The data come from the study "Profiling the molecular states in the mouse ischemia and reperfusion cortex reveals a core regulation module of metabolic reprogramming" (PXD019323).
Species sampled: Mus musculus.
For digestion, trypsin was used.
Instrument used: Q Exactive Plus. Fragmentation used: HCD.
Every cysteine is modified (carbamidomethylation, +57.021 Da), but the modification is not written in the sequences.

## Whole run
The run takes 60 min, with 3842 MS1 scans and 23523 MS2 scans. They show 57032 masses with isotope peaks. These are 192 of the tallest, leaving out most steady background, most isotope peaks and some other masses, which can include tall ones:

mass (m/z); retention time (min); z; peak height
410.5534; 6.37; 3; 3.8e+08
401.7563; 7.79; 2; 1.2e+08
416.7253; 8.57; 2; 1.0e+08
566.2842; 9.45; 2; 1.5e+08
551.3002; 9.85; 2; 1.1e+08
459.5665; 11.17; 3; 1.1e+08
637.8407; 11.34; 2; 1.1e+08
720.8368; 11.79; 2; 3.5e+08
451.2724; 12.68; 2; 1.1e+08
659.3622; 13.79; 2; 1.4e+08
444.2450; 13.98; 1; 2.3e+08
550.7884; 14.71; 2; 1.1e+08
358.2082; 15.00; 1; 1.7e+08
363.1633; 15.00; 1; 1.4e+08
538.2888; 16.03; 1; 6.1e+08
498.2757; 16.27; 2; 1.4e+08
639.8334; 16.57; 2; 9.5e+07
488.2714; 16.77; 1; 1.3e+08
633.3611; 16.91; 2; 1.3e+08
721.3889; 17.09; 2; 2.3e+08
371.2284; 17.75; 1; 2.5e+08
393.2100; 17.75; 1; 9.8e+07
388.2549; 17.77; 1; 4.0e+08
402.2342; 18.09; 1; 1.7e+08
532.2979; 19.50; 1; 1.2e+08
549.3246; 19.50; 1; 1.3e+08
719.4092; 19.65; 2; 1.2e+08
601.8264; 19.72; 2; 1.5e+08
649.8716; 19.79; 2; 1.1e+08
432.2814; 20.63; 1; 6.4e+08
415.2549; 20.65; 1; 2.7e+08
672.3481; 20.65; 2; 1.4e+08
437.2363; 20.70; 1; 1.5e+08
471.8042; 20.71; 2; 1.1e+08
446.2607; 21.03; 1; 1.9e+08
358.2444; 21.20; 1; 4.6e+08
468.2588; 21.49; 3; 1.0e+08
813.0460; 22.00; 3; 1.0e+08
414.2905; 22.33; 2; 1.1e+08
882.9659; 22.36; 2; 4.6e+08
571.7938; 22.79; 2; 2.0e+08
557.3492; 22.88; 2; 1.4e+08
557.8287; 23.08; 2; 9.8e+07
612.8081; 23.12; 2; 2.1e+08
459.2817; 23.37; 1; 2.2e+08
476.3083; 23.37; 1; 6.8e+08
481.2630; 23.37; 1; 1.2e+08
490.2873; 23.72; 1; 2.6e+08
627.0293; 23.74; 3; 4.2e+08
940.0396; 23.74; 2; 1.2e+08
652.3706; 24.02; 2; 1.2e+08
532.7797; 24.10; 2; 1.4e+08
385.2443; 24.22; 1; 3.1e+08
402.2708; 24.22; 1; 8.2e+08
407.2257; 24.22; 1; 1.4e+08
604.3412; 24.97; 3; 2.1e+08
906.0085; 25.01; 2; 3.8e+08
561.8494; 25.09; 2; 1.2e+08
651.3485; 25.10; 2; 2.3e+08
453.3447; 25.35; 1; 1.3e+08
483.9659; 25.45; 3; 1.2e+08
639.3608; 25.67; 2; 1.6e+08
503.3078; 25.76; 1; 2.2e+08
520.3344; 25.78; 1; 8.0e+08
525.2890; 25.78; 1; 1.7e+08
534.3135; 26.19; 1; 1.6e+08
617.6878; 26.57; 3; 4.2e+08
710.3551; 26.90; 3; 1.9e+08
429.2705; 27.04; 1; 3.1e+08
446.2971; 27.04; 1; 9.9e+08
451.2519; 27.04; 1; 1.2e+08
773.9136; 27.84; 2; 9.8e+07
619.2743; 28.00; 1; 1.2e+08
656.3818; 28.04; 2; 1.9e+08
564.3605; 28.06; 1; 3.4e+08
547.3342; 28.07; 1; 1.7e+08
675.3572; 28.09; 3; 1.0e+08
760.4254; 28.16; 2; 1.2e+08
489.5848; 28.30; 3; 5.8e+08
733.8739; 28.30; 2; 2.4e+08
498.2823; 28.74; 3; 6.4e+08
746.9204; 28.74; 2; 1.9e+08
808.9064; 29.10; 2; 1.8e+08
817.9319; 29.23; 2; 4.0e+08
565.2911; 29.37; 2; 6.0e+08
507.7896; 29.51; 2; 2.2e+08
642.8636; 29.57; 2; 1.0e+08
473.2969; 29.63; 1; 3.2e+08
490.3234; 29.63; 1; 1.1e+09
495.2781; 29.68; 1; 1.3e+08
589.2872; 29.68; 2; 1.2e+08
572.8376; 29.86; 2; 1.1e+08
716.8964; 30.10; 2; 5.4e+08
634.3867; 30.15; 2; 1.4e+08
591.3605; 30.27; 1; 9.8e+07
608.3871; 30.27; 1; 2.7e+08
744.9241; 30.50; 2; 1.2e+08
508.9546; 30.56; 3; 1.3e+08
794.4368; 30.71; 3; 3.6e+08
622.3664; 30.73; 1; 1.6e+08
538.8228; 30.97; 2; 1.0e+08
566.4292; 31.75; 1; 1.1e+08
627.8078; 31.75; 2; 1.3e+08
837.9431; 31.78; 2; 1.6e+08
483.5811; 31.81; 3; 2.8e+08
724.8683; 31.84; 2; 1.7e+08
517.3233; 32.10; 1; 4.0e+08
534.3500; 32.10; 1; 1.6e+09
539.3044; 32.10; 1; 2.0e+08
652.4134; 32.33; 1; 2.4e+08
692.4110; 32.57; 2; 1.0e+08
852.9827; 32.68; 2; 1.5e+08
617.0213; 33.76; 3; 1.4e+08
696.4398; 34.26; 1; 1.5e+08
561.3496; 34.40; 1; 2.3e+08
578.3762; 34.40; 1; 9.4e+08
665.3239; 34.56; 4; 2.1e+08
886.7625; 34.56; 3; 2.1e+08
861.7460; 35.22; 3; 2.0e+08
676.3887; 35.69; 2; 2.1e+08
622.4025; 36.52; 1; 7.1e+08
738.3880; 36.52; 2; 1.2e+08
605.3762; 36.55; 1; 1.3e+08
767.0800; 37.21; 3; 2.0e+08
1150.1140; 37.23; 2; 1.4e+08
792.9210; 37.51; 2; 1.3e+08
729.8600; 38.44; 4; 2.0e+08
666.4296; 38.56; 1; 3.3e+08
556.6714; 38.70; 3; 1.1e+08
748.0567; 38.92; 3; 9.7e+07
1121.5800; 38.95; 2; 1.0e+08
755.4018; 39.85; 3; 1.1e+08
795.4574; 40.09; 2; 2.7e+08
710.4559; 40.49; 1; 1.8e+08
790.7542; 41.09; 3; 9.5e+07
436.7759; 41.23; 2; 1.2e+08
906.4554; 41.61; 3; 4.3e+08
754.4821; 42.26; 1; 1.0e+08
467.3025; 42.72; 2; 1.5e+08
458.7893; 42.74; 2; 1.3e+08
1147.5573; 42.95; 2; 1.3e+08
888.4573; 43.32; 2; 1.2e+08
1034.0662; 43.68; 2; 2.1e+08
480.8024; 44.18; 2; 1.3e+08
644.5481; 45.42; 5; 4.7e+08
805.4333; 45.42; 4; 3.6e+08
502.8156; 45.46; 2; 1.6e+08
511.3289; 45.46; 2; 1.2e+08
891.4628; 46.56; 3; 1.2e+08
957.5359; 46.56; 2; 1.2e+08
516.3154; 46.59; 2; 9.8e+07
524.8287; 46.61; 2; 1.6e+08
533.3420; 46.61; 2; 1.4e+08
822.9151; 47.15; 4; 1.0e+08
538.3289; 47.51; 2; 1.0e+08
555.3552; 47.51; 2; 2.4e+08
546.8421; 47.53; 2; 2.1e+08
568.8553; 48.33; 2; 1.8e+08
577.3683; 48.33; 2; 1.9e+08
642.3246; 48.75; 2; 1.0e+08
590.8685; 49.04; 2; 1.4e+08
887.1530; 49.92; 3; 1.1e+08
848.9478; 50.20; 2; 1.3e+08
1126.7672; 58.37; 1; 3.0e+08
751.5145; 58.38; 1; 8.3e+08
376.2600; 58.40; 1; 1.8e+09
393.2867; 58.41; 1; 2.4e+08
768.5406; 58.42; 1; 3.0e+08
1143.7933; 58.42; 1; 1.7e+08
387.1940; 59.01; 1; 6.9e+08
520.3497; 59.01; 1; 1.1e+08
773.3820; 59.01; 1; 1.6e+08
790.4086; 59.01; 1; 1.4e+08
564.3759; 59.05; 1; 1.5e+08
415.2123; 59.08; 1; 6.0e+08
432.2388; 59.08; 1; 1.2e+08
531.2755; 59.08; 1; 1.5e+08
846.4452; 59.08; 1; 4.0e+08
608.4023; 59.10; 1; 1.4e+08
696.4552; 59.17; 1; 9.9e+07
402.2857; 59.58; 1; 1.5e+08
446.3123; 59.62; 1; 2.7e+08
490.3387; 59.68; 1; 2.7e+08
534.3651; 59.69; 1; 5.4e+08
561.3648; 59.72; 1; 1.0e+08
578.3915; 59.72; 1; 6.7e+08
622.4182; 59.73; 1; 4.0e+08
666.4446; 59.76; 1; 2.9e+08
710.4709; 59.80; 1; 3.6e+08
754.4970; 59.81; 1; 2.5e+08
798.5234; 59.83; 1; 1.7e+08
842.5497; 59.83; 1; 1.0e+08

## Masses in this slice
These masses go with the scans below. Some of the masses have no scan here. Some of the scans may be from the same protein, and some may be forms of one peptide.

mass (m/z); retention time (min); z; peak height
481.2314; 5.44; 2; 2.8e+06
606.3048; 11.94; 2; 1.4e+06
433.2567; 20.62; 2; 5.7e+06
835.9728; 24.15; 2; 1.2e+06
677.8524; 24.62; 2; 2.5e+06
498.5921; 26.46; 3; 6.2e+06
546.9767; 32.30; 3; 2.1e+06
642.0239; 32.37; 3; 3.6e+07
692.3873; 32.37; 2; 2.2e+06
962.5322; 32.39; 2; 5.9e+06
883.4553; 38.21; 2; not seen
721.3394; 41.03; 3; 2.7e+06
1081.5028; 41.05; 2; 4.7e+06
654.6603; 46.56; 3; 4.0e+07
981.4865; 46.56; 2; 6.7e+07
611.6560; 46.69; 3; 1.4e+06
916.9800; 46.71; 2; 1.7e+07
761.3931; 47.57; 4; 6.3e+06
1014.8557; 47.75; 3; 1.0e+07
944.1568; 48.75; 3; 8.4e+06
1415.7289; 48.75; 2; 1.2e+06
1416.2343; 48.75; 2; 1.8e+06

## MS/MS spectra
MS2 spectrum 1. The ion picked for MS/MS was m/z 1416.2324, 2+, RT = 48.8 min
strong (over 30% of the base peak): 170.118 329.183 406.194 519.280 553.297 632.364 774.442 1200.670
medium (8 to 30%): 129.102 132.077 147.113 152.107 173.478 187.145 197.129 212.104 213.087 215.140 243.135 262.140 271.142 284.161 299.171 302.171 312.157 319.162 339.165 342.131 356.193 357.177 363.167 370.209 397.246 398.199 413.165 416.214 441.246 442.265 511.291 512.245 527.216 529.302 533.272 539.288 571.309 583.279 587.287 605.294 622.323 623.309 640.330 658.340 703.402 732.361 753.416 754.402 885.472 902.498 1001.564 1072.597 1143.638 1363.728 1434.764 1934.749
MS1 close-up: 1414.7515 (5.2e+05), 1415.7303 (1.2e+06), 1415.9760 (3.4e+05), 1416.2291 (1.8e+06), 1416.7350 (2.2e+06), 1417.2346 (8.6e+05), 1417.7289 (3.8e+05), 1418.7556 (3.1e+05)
Fragment matches:
147.113: y(1)+ +K
262.140: y(2)+ +D
319.162: y(3)+ +G
406.194: y(4)+ +S
519.280: y(5)+ +L
632.364: y(6)+ +I
703.402: y(7)+ +A
774.442: y(8)+ +A
902.498: y(9)+ +Q
1001.564: y(10)+ +V
1072.597: y(11)+ +A
1143.638: y(12)+ +A
1200.670: y(13)+ +G
1363.728: y(14)+ +Y
1434.764: y(15)+ +A
243.135: b(2)+ +EL
357.177: b(3)+ +N
571.309: b(4)+ +K(hib)
658.340: b(5)+ +S
885.472: b(7)+ +IN
129.102: y(1)-H2O+
339.165: b(3)-H2O+
553.297: b(4)-H2O+
640.330: b(5)-H2O+
753.416: b(6)-H2O+
754.402: b(6)-NH3+
215.140: a(2)+
329.183: a(3)+
212.104: internal-NP
213.087: internal-PD
271.142: internal-QAA
284.161: internal-K(hib)S-H2O
299.171: internal-AVQ
302.171: internal-K(hib)S
342.131: internal-PDE
363.167: internal-AYGA
370.209: internal-AAVQ
413.165: internal-PDEA
416.214: internal-NK(hib)S
442.265: internal-LNK(hib)
529.302: internal-LNK(hib)S
Top candidate: ELNK(hib)SINPDEAVAYGAAVQAAILSGDK selected as M+1 - 90%
Protein: Heat shock cognate 71 kDa protein (Hspa8, P63017)

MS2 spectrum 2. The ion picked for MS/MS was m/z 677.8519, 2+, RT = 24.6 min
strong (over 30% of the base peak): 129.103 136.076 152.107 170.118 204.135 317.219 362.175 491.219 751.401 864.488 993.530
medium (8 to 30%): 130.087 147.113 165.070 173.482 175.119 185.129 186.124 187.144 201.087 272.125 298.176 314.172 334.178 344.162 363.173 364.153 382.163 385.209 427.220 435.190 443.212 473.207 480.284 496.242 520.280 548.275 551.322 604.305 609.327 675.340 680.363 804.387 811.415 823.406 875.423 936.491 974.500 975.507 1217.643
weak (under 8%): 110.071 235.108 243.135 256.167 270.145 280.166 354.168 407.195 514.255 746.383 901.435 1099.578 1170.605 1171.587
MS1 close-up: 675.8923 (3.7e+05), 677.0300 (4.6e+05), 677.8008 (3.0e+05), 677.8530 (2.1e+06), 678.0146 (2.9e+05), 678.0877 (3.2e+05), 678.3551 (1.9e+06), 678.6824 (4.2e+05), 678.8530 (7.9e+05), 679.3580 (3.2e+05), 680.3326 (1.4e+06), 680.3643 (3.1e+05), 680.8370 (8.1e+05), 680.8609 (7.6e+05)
Fragment matches:
147.113: y(1)+ +K
204.135: y(2)+ +G
317.219: y(3)+ +L
480.284: y(4)+ +Y
551.322: y(5)+ +A
680.363: y(6)+ +E
751.401: y(7)+ +A
864.488: y(8)+ +I
993.530: y(9)+ +E
362.175: b(2)+ +M(ox)K(hib)
491.219: b(3)+ +E
604.305: b(4)+ +I
675.340: b(5)+ +A
804.387: b(6)+ +E
875.423: b(7)+ +A
129.103: y(1)-H2O+
130.087: y(1)-NH3+
186.124: y(2)-H2O+
298.176: b(2)-CH4SO+
344.162: b(2)-H2O+
427.220: b(3)-CH4SO+
473.207: b(3)-H2O+
334.178: a(2)+
185.129: internal-IA
201.087: internal-AE
235.108: internal-AY
243.135: internal-EI
272.125: internal-AEA
314.172: internal-EIA
364.153: internal-EAY
385.209: internal-IAEA
435.190: internal-AEAY
443.212: internal-EIAE
136.076: Imm-Y
Top candidate: M(ox)K(hib)EIAEAYLGK - 90%
Protein: Heat shock cognate 71 kDa protein (Hspa8, P63017)

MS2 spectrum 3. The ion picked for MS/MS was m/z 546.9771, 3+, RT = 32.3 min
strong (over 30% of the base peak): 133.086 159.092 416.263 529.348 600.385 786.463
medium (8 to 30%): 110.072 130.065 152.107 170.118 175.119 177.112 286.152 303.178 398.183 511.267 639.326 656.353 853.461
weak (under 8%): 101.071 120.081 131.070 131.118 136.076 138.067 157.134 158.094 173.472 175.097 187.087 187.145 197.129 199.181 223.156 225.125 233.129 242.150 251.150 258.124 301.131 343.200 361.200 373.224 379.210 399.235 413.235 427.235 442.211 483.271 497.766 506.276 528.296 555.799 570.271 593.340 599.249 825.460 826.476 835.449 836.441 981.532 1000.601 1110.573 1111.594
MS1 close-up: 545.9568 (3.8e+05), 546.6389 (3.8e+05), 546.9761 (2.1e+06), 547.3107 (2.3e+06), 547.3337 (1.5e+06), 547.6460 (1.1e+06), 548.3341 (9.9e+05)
Fragment matches:
175.119: y(1)+ +R
303.178: y(2)+ +Q
416.263: y(3)+ +L
529.348: y(4)+ +I
600.385: y(5)+ +A
786.463: y(6)+ +W
1000.601: y(7)+ +K(hib)
398.183: b(3)+ +PYH
511.267: b(4)+ +I
639.326: b(5)+ +Q
853.461: b(6)+ +K(hib)
427.235: b(6)++
1110.573: b(8)+ +WA
158.094: y(1)-NH3+
286.152: y(2)-NH3+
399.235: y(3)-NH3+
835.449: b(6)-H2O+
233.129: a(2)+
483.271: a(4)+
825.460: a(6)+
223.156: internal-HI-CO
242.150: internal-IQ
251.150: internal-HI
258.124: internal-WA
301.131: internal-YH
343.200: internal-QK(hib)
379.210: internal-HIQ
593.340: internal-HIQK(hib)
101.071: Imm-Q
110.072: Imm-H
136.076: Imm-Y
159.092: Imm-W
Top candidate: PYHIQK(hib)WAILQR - 90%
Protein: Long-chain-fatty-acid--CoA ligase ACSBG1 (Acsbg1, Q99PU5)

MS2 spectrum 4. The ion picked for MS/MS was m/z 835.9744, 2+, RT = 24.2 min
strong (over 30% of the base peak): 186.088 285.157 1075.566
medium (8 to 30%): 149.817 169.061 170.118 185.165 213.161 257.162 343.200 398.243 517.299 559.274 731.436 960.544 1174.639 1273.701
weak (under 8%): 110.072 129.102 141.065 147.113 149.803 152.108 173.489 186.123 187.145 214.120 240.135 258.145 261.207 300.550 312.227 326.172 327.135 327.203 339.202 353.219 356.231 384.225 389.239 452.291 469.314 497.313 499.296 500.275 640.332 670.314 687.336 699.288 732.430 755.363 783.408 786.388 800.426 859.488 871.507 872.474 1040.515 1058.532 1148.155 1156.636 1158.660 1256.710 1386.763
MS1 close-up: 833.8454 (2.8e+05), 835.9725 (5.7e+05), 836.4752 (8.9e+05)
Fragment matches:
147.113: y(1)+ +K
389.239: y(3)+ +LE
517.299: y(4)+ +Q
731.436: y(5)+ +K(hib)
859.488: y(6)+ +Q
960.544: y(7)+ +T
1075.566: y(8)+ +D
1174.639: y(9)+ +V
1273.701: y(10)+ +V
1386.763: y(11)+ +I
186.088: b(2)+ +AN
285.157: b(3)+ +V
398.243: b(4)+ +I
497.313: b(5)+ +V
129.102: y(1)-H2O+
258.145: y(2)-H2O+
499.296: y(4)-H2O+
500.275: y(4)-NH3+
1058.532: y(8)-NH3+
1156.636: y(9)-H2O+
169.061: b(2)-NH3+
257.162: a(3)+
469.314: a(5)+
185.165: internal-VI-CO
186.123: internal-NV-CO
213.161: internal-VI
214.120: internal-NV
312.227: internal-VIV
327.203: internal-NVI
343.200: internal-QK(hib)
559.274: internal-DTQK(hib)
Top candidate: ANVIVVDTQK(hib)QLEK - 90%
Protein: Long-chain-fatty-acid--CoA ligase ACSBG1 (Acsbg1, Q99PU5)

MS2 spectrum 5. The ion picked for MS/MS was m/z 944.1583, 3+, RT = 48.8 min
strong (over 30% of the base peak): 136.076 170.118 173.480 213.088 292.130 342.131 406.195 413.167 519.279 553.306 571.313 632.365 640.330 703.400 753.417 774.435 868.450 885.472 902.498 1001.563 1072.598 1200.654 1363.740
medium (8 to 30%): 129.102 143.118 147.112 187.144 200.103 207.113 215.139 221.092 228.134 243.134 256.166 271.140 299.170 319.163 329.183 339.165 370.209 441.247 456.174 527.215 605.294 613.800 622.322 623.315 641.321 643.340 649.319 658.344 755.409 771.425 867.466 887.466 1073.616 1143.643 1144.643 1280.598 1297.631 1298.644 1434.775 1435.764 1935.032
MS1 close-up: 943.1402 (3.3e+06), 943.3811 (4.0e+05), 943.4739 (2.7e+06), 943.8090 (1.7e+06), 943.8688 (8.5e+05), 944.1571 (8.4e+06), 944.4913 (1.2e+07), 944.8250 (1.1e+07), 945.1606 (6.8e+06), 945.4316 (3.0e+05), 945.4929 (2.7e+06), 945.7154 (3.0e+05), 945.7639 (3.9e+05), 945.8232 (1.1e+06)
Fragment matches:
147.112: y(1)+ +K
319.163: y(3)+ +GD
406.195: y(4)+ +S
519.279: y(5)+ +L
632.365: y(6)+ +I
703.400: y(7)+ +A
774.435: y(8)+ +A
902.498: y(9)+ +Q
1001.563: y(10)+ +V
1072.598: y(11)+ +A
1143.643: y(12)+ +A
1200.654: y(13)+ +G
1363.740: y(14)+ +Y
1434.775: y(15)+ +A
867.466: y(18)++ +EAV
243.134: b(2)+ +EL
571.313: b(4)+ +NK(hib)
658.344: b(5)+ +S
771.425: b(6)+ +I
885.472: b(7)+ +N
613.800: b(10)++ +PDE
1297.631: b(11)+ +A
649.319: b(11)++
129.102: y(1)-H2O+
339.165: b(3)-H2O+
553.306: b(4)-H2O+
640.330: b(5)-H2O+
641.321: b(5)-NH3+
753.417: b(6)-H2O+
868.450: b(7)-NH3+
605.294: b(10)-NH3++
1280.598: b(11)-NH3+
215.139: a(2)+
329.183: a(3)+
200.103: internal-QA
213.088: internal-PD
221.092: internal-YG
228.134: internal-LN
256.166: internal-AAI
271.140: internal-QAA
292.130: internal-AYG
299.170: internal-AVQ
342.131: internal-PDE
370.209: internal-AAVQ
413.167: internal-PDEA
456.174: internal-NPDE
136.076: Imm-Y
1144.643: y(12)+ isotope
1298.644: b(11)+ isotope
Top candidate: ELNK(hib)SINPDEAVAYGAAVQAAILSGDK - 90%
Protein: Heat shock cognate 71 kDa protein (Hspa8, P63017)

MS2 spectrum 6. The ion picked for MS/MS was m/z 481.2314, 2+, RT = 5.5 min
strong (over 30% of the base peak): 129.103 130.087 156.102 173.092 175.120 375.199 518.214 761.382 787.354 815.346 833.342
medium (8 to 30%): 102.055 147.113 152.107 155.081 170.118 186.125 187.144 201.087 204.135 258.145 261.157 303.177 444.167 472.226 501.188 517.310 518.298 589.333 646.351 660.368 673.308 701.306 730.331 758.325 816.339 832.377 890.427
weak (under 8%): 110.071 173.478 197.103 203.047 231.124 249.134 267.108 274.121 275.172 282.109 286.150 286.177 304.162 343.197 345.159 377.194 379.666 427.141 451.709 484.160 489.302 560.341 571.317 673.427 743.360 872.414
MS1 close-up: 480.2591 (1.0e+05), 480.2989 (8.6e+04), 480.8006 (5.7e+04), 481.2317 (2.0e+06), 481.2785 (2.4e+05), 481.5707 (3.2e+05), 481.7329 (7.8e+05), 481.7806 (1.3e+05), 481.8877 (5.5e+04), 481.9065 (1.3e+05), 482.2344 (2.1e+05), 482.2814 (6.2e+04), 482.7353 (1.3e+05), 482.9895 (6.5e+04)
Fragment matches:
175.120: y(1)+ +R
303.177: y(2)+ +Q
517.310: y(3)+ +K(hib)
646.351: y(4)+ +E
761.382: y(5)+ +D
890.427: y(6)+ +E
201.087: b(2)+ +AE
787.354: b(6)+
286.150: y(2)-NH3+
743.360: y(5)-H2O+
872.414: y(6)-H2O+
427.141: b(4)-H2O+
173.092: a(2)+
472.226: p-H2O++
102.055: Imm-E
Top candidate: AEDEK(hib)QR - 90%
Protein: Heat shock cognate 71 kDa protein (Hspa8, P63017) (or a close relative)

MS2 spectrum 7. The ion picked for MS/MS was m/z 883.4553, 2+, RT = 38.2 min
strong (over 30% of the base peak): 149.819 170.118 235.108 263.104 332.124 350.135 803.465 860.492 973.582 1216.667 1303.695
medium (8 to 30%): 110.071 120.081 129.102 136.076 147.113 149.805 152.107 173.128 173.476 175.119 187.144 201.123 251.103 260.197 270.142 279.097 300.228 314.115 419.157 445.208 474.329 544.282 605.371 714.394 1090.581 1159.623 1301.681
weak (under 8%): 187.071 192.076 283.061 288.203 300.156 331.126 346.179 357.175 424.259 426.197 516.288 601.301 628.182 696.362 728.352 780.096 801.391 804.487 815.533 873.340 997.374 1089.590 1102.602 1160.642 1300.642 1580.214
Fragment matches:
147.113: y(1)+ +K
260.197: y(2)+ +L
474.329: y(3)+ +K(hib)
605.371: y(4)+ +M
803.465: y(6)+ +PT
860.492: y(7)+ +G
973.582: y(8)+ +L
1216.667: y(11)+ +GGE
1303.695: y(12)+ +S
263.104: b(2)+ +DF
350.135: b(3)+ +S
129.102: y(1)-H2O+
332.124: b(3)-H2O+
445.208: b(4)-H2O+
801.391: b(15)-H2O++
235.108: a(2)+
173.128: internal-SI-CO
187.071: internal-GE
201.123: internal-SI
300.156: internal-GEL
331.126: internal-SGGE
346.179: internal-MK(hib)
357.175: internal-GGEL
544.282: internal-PTMK(hib)
120.081: Imm-F
Top candidate: DFSISGGELGPTMK(hib)LK - 90%
Protein: Long-chain-fatty-acid--CoA ligase ACSBG1 (Acsbg1, Q99PU5)

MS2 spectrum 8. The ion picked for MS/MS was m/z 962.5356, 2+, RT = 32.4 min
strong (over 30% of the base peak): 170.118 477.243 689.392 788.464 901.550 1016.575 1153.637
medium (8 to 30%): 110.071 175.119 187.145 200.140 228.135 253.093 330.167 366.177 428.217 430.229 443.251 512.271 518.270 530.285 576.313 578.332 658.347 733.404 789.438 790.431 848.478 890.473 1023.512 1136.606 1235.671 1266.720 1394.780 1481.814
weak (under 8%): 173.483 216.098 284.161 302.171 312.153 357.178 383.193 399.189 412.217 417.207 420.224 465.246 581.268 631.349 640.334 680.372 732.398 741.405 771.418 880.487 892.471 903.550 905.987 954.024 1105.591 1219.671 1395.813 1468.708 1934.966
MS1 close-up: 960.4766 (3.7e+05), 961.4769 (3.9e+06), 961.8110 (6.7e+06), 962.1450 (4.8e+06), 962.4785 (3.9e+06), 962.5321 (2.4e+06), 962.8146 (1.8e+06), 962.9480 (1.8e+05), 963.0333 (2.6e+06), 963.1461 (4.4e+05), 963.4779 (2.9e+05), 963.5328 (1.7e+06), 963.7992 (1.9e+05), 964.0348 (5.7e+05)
Fragment matches:
175.119: y(1)+ +R
420.224: y(4)+ +GST
477.243: y(5)+ +G
576.313: y(6)+ +V
689.392: y(7)+ +L
788.464: y(8)+ +V
901.550: y(9)+ +I
1016.575: y(10)+ +D
1153.637: y(11)+ +H
1266.720: y(12)+ +I
1394.780: y(13)+ +Q
1481.814: y(14)+ +S
741.405: y(14)++
848.478: y(15)++ +K(hib)
905.987: y(16)++ +D
443.251: b(3)+ +LDK(hib)
530.285: b(4)+ +S
658.347: b(5)+ +Q
771.418: b(6)+ +I
1023.512: b(8)+ +HD
1136.606: b(9)+ +I
1235.671: b(10)+ +V
732.398: y(14)-H2O++
512.271: b(4)-H2O+
640.334: b(5)-H2O+
890.473: b(7)-H2O+
954.024: p-NH3++
216.098: internal-SQ
253.093: internal-HD
284.161: internal-K(hib)S-H2O
302.171: internal-K(hib)S
330.167: internal-DK(hib)
366.177: internal-IHD
412.217: internal-K(hib)SQ-H2O
430.229: internal-K(hib)SQ
465.246: internal-HDIV
110.071: Imm-H
Top candidate: LDK(hib)SQIHDIVLVGGSTR - 90%
Protein: Heat shock cognate 71 kDa protein (Hspa8, P63017)

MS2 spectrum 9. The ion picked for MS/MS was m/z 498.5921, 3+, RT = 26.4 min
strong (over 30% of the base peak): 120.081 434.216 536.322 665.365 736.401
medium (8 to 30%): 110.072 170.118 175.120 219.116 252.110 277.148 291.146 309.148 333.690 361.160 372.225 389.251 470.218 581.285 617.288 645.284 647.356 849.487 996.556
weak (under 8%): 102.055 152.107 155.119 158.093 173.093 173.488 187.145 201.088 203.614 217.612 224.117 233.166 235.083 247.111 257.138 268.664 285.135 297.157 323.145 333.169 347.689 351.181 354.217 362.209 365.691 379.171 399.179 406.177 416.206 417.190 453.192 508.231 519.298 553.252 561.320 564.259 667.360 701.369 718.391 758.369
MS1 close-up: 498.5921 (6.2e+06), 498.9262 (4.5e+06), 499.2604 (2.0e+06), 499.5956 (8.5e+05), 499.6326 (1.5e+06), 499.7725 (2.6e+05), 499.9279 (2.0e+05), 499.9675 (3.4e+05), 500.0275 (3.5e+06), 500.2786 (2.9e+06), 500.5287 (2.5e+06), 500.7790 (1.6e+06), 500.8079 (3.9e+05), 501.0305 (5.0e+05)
Fragment matches:
175.120: y(1)+ +R
389.251: y(2)+ +K(hib)
536.322: y(3)+ +F
268.664: y(3)++
665.365: y(4)+ +E
736.401: y(5)+ +A
849.487: y(6)+ +I
996.556: y(7)+ +F
247.111: b(2)+ +M(ox)V
645.284: b(5)+ +NHF
323.145: b(5)++
758.369: b(6)+ +I
158.093: y(1)-NH3+
372.225: y(2)-NH3+
519.298: y(3)-NH3+
647.356: y(4)-H2O+
718.391: y(5)-H2O+
297.157: b(3)-CH4SO+
434.216: b(4)-CH4SO+
581.285: b(5)-CH4SO+
219.116: a(2)+
617.288: a(5)+
173.093: internal-AE-CO
201.088: internal-AE
224.117: internal-NH-CO
252.110: internal-NH
285.135: internal-HF
351.181: internal-VNH
362.209: internal-FK(hib)
399.179: internal-NHF
102.055: Imm-E
110.072: Imm-H
120.081: Imm-F
Top candidate: M(ox)VNHFIAEFK(hib)R - 90%
Protein: Heat shock cognate 71 kDa protein (Hspa8, P63017)

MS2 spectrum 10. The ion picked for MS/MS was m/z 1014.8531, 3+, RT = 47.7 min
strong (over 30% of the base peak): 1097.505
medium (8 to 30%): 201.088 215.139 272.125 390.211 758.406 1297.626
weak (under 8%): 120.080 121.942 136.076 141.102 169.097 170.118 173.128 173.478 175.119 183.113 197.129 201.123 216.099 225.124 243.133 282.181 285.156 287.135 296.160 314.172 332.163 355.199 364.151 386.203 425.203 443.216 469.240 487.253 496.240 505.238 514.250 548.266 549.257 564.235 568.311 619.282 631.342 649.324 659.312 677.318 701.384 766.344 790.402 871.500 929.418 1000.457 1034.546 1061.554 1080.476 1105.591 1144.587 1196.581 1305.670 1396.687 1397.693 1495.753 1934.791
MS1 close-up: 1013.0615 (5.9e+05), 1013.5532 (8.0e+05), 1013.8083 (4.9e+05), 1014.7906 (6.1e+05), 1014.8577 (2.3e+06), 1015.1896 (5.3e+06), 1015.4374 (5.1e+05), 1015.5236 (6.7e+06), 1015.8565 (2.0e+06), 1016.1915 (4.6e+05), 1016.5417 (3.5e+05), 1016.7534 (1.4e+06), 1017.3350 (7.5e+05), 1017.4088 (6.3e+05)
Fragment matches:
175.119: y(1)+ +R
390.211: y(3)+ +SQ
505.238: y(4)+ +D
619.282: y(5)+ +N
766.344: y(6)+ +F
929.418: y(7)+ +Y
1000.457: y(8)+ +A
1097.505: y(9)+ +P
549.257: y(9)++
1196.581: y(10)+ +V
1297.626: y(11)+ +T
649.324: y(11)++
1396.687: y(12)+ +V
1495.753: y(13)+ +V
243.133: b(2)+ +EI
314.172: b(3)+ +A
443.216: b(4)+ +E
514.250: b(5)+ +A
677.318: b(6)+ +Y
790.402: b(7)+ +L
1061.554: b(9)+ +GK(hib)
631.342: b(11)++ +TV
1080.476: y(9)-NH3+
225.124: b(2)-H2O+
296.160: b(3)-H2O+
425.203: b(4)-H2O+
496.240: b(5)-H2O+
659.312: b(6)-H2O+
1144.587: b(10)-H2O+
215.139: a(2)+
141.102: internal-PA-CO
169.097: internal-PA
173.128: internal-TV-CO
183.113: internal-TV-H2O
197.129: internal-VP
201.088: internal-AE
201.123: internal-TV
216.099: internal-TN
272.125: internal-AEA
285.156: internal-NAV
287.135: internal-TNA
332.163: internal-PAY
364.151: internal-EAY
386.203: internal-VTNA
120.080: Imm-F
136.076: Imm-Y
1397.693: y(12)+ isotope
Top candidate: EIAEAYLGK(hib)TVTNAVVTVPAYFNDSQR - 90%
Protein: Heat shock cognate 71 kDa protein (Hspa8, P63017)

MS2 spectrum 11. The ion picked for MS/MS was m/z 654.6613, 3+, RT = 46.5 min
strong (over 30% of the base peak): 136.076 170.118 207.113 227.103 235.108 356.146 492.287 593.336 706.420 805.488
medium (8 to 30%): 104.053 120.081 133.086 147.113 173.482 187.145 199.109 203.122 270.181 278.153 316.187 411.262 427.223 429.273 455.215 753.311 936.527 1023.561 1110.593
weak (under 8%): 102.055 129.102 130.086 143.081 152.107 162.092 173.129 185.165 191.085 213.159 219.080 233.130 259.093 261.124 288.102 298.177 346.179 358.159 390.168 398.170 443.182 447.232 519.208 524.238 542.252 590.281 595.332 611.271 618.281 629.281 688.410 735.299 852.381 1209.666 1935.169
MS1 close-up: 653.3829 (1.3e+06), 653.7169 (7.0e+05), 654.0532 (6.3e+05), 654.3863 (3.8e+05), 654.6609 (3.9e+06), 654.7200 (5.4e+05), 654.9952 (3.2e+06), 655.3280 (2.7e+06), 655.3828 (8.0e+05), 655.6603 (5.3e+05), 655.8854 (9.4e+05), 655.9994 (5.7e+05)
Fragment matches:
147.113: y(1)+ +K
278.153: y(2)+ +M
492.287: y(3)+ +K(hib)
593.336: y(4)+ +T
706.420: y(5)+ +L
805.488: y(6)+ +V
936.527: y(7)+ +M
1023.561: y(8)+ +S
1110.593: y(9)+ +S
1209.666: y(10)+ +V
235.108: b(2)+ +SF
398.170: b(3)+ +Y
753.311: b(6)+ +PEE
852.381: b(7)+ +V
129.102: y(1)-H2O+
130.086: y(1)-NH3+
688.410: y(5)-H2O+
735.299: b(6)-H2O+
207.113: a(2)+
185.165: internal-VL-CO
191.085: internal-SM-CO
199.109: internal-PE-CO
213.159: internal-VL
219.080: internal-SM
227.103: internal-PE
233.130: internal-YP-CO
259.093: internal-EE
261.124: internal-YP
298.177: internal-TK(hib)-H2O
316.187: internal-TK(hib)
346.179: internal-K(hib)M
356.146: internal-PEE
358.159: internal-EEV
390.168: internal-YPE
411.262: internal-LTK(hib)-H2O
429.273: internal-LTK(hib)
447.232: internal-TK(hib)M
455.215: internal-PEEV
519.208: internal-YPEE
629.281: internal-PEEVSS
102.055: Imm-E
104.053: Imm-M
120.081: Imm-F
136.076: Imm-Y
Top candidate: SFYPEEVSSMVLTK(hib)MK - 90%
Protein: Heat shock cognate 71 kDa protein (Hspa8, P63017)

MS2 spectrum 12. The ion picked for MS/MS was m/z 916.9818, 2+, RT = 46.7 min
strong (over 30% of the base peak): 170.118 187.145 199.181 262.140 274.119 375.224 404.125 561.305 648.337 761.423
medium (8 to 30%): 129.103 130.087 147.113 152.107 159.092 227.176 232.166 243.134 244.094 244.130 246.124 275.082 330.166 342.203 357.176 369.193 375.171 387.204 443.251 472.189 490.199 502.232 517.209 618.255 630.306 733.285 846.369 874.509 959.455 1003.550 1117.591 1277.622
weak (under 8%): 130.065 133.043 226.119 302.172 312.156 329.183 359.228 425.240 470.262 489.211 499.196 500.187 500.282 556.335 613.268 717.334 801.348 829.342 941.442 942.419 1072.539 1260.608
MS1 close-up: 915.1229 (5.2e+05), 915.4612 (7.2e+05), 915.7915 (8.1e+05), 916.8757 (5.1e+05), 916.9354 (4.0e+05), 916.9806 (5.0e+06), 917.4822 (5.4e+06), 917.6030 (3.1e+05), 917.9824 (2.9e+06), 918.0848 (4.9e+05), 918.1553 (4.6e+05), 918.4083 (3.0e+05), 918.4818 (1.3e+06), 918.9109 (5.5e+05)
Fragment matches:
147.113: y(1)+ +K
262.140: y(2)+ +D
375.224: y(3)+ +L
561.305: y(4)+ +W
648.337: y(5)+ +S
761.423: y(6)+ +I
874.509: y(7)+ +I
1003.550: y(8)+ +E
1117.591: y(9)+ +N
1277.622: y(10)+ +C
227.176: b(2)+ +IL
342.203: b(3)+ +D
556.335: b(4)+ +K(hib)
959.455: b(7)+ +CNE
1072.539: b(8)+ +I
129.103: y(1)-H2O+
130.087: y(1)-NH3+
244.130: y(2)-H2O+
1260.608: y(10)-NH3+
630.306: y(10)-H2O++
941.442: b(7)-H2O+
942.419: b(7)-NH3+
199.181: a(2)+
243.134: internal-EI
244.094: internal-NE
246.124: internal-SW-CO
274.119: internal-SW
275.082: internal-CN
302.172: internal-DK(hib)-CO
330.166: internal-DK(hib)
357.176: internal-NEI
369.193: internal-ISW-H2O
375.171: internal-K(hib)C
387.204: internal-ISW
404.125: internal-CNE
443.251: internal-LDK(hib)
470.262: internal-NEII
489.211: internal-K(hib)CN
490.199: internal-DK(hib)C
502.232: internal-SWLD
517.209: internal-CNEI
618.255: internal-K(hib)CNE
133.043: Imm-C(cam)
159.092: Imm-W
Top candidate: ILDK(hib)CNEIISWLDK - 90%
Protein: Heat shock cognate 71 kDa protein (Hspa8, P63017)

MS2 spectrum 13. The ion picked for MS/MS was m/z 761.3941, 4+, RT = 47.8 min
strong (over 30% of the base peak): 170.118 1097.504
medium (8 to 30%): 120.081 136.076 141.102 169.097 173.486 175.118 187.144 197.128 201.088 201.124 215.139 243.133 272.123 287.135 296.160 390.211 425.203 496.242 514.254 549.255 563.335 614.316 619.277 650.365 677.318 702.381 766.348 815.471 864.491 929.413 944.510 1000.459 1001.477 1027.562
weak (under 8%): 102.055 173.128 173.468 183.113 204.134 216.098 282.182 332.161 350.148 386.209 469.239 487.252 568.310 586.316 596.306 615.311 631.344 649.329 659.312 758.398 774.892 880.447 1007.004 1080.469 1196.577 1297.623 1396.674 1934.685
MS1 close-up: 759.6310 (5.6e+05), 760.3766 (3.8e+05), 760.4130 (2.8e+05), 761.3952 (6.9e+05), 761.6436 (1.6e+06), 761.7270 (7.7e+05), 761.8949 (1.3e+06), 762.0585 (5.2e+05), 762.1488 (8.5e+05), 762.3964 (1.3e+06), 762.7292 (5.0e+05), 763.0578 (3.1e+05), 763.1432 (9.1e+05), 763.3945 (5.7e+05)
The same neutral mass as scan 10, at another charge and at about the same time. Recurring here: scan 10's y(6)+, y(7)+, y(8)+, y(9)+, y(9)++, y(10)+, y(11)+ and y(12)+.
Fragment matches:
175.118: y(1)+ +R
390.211: y(3)+ +SQ
619.277: y(5)+ +ND
766.348: y(6)+ +F
929.413: y(7)+ +Y
1000.459: y(8)+ +A
1097.504: y(9)+ +P
549.255: y(9)++
1196.577: y(10)+ +V
1297.623: y(11)+ +T
1396.674: y(12)+ +V
243.133: b(2)+ +EI
514.254: b(5)+ +AEA
677.318: b(6)+ +Y
631.344: b(11)++
1080.469: y(9)-NH3+
774.892: y(14)-H2O++
296.160: b(3)-H2O+
425.203: b(4)-H2O+
496.242: b(5)-H2O+
659.312: b(6)-H2O+
102.055: a(1)+
215.139: a(2)+
141.102: internal-PA-CO
169.097: internal-PA
173.128: internal-TV-CO
183.113: internal-TV-H2O
197.128: internal-VP
201.088: internal-AE
201.124: internal-TV
216.098: internal-TN
272.123: internal-AEA
287.135: internal-TNA
332.161: internal-PAY
120.081: Imm-F
136.076: Imm-Y
Top candidate: EIAEAYLGK(hib)TVTNAVVTVPAYFNDSQR - 85%
Protein: Heat shock cognate 71 kDa protein (Hspa8, P63017)

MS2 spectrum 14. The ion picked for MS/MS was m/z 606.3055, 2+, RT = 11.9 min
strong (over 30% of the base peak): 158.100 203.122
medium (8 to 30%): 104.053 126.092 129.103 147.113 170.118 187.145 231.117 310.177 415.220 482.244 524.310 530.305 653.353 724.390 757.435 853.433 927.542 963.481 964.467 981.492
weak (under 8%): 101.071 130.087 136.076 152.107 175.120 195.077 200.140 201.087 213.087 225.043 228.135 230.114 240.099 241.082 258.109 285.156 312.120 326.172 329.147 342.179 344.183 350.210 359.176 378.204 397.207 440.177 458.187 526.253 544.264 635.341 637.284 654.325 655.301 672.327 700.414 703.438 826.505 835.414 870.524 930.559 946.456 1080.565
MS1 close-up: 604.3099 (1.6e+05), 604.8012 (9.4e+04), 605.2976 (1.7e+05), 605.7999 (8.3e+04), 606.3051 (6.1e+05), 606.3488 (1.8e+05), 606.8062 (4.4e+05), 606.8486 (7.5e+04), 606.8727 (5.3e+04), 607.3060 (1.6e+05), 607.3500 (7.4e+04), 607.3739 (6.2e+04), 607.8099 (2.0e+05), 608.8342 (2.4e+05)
Fragment matches:
147.113: y(1)+ +K
310.177: y(2)+ +Y
524.310: y(3)+ +K(hib)
653.353: y(4)+ +E
724.390: y(5)+ +A
853.433: y(6)+ +E
981.492: y(7)+ +Q
1080.565: y(8)+ +V
231.117: b(2)+ +MV
359.176: b(3)+ +Q
129.103: y(1)-H2O+
130.087: y(1)-NH3+
635.341: y(4)-H2O+
963.481: y(7)-H2O+
964.467: y(7)-NH3+
482.244: y(7)-H2O++
203.122: a(2)+
200.140: internal-VQ-CO
201.087: internal-EA
228.135: internal-VQ
230.114: internal-QE-CO
240.099: internal-QE-H2O
258.109: internal-QE
326.172: internal-EK(hib)-H2O
329.147: internal-QEA
344.183: internal-EK(hib)
350.210: internal-K(hib)Y-CO
378.204: internal-K(hib)Y
397.207: internal-AEK(hib)-H2O
415.220: internal-AEK(hib)
458.187: internal-QEAE
544.264: internal-EAEK(hib)
101.071: Imm-Q
104.053: Imm-M
136.076: Imm-Y
Top candidate: MVQEAEK(hib)YK - 90%
Protein: Heat shock cognate 71 kDa protein (Hspa8, P63017)

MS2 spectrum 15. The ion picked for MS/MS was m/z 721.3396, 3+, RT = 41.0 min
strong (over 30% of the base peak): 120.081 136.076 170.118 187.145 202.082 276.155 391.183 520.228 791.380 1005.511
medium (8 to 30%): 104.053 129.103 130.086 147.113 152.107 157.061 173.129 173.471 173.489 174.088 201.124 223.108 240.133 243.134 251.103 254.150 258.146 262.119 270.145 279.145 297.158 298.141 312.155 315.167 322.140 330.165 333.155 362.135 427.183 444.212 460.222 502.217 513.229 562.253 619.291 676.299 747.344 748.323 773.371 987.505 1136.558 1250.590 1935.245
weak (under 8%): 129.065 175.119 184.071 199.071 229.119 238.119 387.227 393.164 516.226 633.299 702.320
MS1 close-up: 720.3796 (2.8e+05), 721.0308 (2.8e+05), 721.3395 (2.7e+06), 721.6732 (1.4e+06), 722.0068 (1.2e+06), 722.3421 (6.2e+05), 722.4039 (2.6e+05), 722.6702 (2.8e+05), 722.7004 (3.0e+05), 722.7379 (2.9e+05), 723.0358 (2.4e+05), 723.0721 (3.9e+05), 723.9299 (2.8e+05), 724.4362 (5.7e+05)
Fragment matches:
147.113: y(1)+ +K
276.155: y(2)+ +E
391.183: y(3)+ +D
520.228: y(4)+ +E
619.291: y(5)+ +V
791.380: y(7)+ +AT
1005.511: y(8)+ +K(hib)
1136.558: y(9)+ +M
1250.590: y(10)+ +N
202.082: b(2)+ +NS
315.167: b(3)+ +L
444.212: b(4)+ +E
129.103: y(1)-H2O+
130.086: y(1)-NH3+
258.146: y(2)-H2O+
502.217: y(4)-H2O+
702.320: y(6)-H2O+
773.371: y(7)-H2O+
987.505: y(8)-H2O+
184.071: b(2)-H2O+
297.158: b(3)-H2O+
298.141: b(3)-NH3+
427.183: b(4)-NH3+
513.229: b(5)-H2O+
676.299: b(6)-H2O+
747.344: b(7)-H2O+
748.323: b(7)-NH3+
174.088: a(2)+
173.129: internal-SL-CO
201.124: internal-SL
223.108: internal-SY-CO
229.119: internal-VE
243.134: internal-LE
251.103: internal-SY
262.119: internal-FN
312.155: internal-SLE-H2O
322.140: internal-SYA
330.165: internal-SLE
333.155: internal-AFN
387.227: internal-K(hib)AT
460.222: internal-NMK(hib)
104.053: Imm-M
120.081: Imm-F
136.076: Imm-Y
Top candidate: NSLESYAFNMK(hib)ATVEDEK - 90%
Protein: Heat shock cognate 71 kDa protein (Hspa8, P63017)

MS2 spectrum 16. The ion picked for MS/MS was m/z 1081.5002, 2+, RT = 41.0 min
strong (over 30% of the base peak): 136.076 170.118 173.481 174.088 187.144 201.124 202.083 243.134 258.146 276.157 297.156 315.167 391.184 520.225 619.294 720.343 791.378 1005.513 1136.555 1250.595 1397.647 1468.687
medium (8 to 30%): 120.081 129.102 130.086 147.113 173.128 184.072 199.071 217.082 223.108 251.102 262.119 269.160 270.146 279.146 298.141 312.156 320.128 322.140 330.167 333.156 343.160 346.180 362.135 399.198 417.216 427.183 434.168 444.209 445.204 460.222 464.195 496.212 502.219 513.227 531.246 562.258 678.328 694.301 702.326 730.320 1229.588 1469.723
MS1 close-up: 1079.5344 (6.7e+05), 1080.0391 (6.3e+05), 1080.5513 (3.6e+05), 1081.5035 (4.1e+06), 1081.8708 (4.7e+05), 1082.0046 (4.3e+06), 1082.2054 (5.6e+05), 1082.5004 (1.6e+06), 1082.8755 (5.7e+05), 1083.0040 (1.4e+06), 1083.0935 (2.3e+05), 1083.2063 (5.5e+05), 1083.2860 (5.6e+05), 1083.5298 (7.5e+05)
The same neutral mass as scan 15, in a different charge state and at about the same time. Shared peaks include scan 15's y(2)+, y(3)+, y(4)+, y(5)+, y(7)+, y(8)+, y(9)+ and y(10)+.
Fragment matches:
147.113: y(1)+ +K
276.157: y(2)+ +E
391.184: y(3)+ +D
520.225: y(4)+ +E
619.294: y(5)+ +V
720.343: y(6)+ +T
791.378: y(7)+ +A
1005.513: y(8)+ +K(hib)
1136.555: y(9)+ +M
1250.595: y(10)+ +N
1397.647: y(11)+ +F
1468.687: y(12)+ +A
202.083: b(2)+ +NS
315.167: b(3)+ +L
444.209: b(4)+ +E
531.246: b(5)+ +S
694.301: b(6)+ +Y
129.102: y(1)-H2O+
130.086: y(1)-NH3+
258.146: y(2)-H2O+
502.219: y(4)-H2O+
702.326: y(6)-H2O+
184.072: b(2)-H2O+
297.156: b(3)-H2O+
298.141: b(3)-NH3+
427.183: b(4)-NH3+
513.227: b(5)-H2O+
174.088: a(2)+
173.128: internal-SL-CO
199.071: internal-ES-H2O
201.124: internal-SL
217.082: internal-ES
223.108: internal-SY-CO
243.134: internal-LE
251.102: internal-SY
262.119: internal-FN
312.156: internal-SLE-H2O
322.140: internal-SYA
330.167: internal-SLE
333.156: internal-AFN
346.180: internal-MK(hib)
417.216: internal-MK(hib)A
460.222: internal-NMK(hib)
464.195: internal-AFNM
120.081: Imm-F
136.076: Imm-Y
Top candidate: NSLESYAFNMK(hib)ATVEDEK - 90%
Protein: Heat shock cognate 71 kDa protein (Hspa8, P63017)

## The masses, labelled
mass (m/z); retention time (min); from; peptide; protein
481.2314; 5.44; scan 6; AEDEK(hib)QR; Hspa8 (or a close relative)
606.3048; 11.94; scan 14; MVQEAEK(hib)YK; Hspa8
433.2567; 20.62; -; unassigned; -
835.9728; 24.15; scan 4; ANVIVVDTQK(hib)QLEK; Acsbg1
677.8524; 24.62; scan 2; M(ox)K(hib)EIAEAYLGK; Hspa8
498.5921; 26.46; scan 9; M(ox)VNHFIAEFK(hib)R; Hspa8
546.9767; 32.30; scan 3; PYHIQK(hib)WAILQR; Acsbg1
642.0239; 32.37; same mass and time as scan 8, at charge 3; LDK(hib)SQIHDIVLVGGSTR; Hspa8
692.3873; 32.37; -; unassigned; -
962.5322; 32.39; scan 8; LDK(hib)SQIHDIVLVGGSTR; Hspa8
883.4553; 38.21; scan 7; DFSISGGELGPTMK(hib)LK; Acsbg1
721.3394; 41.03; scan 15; NSLESYAFNMK(hib)ATVEDEK; Hspa8
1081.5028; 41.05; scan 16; NSLESYAFNMK(hib)ATVEDEK; Hspa8
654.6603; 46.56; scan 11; SFYPEEVSSMVLTK(hib)MK; Hspa8
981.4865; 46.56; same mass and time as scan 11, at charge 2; SFYPEEVSSMVLTK(hib)MK; Hspa8
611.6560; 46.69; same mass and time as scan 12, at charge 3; ILDK(hib)CNEIISWLDK; Hspa8
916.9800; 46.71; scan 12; ILDK(hib)CNEIISWLDK; Hspa8
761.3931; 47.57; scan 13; EIAEAYLGK(hib)TVTNAVVTVPAYFNDSQR; Hspa8
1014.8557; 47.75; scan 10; EIAEAYLGK(hib)TVTNAVVTVPAYFNDSQR; Hspa8
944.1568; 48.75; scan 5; ELNK(hib)SINPDEAVAYGAAVQAAILSGDK; Hspa8
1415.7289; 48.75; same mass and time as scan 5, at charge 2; ELNK(hib)SINPDEAVAYGAAVQAAILSGDK; Hspa8
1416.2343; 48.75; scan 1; ELNK(hib)SINPDEAVAYGAAVQAAILSGDK selected as M+1; Hspa8

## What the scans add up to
- Scans 1, 2, 5, 6, 8, 9, 10, 11, 12, 13, 14, 15 and 16: 10 peptides of Heat shock cognate 71 kDa protein (Hspa8, P63017). These scans cover residues 113-155, 237-247, 326-342, 358-384, 518-533, 540-557 and 570-583 of its 646 residues. 1 of the peptides could also come from a close relative.
- Scans 3, 4 and 7: 3 peptides of Long-chain-fatty-acid--CoA ligase ACSBG1 (Acsbg1, Q99PU5). These scans cover residues 202-215 and 673-700 of its 721 residues.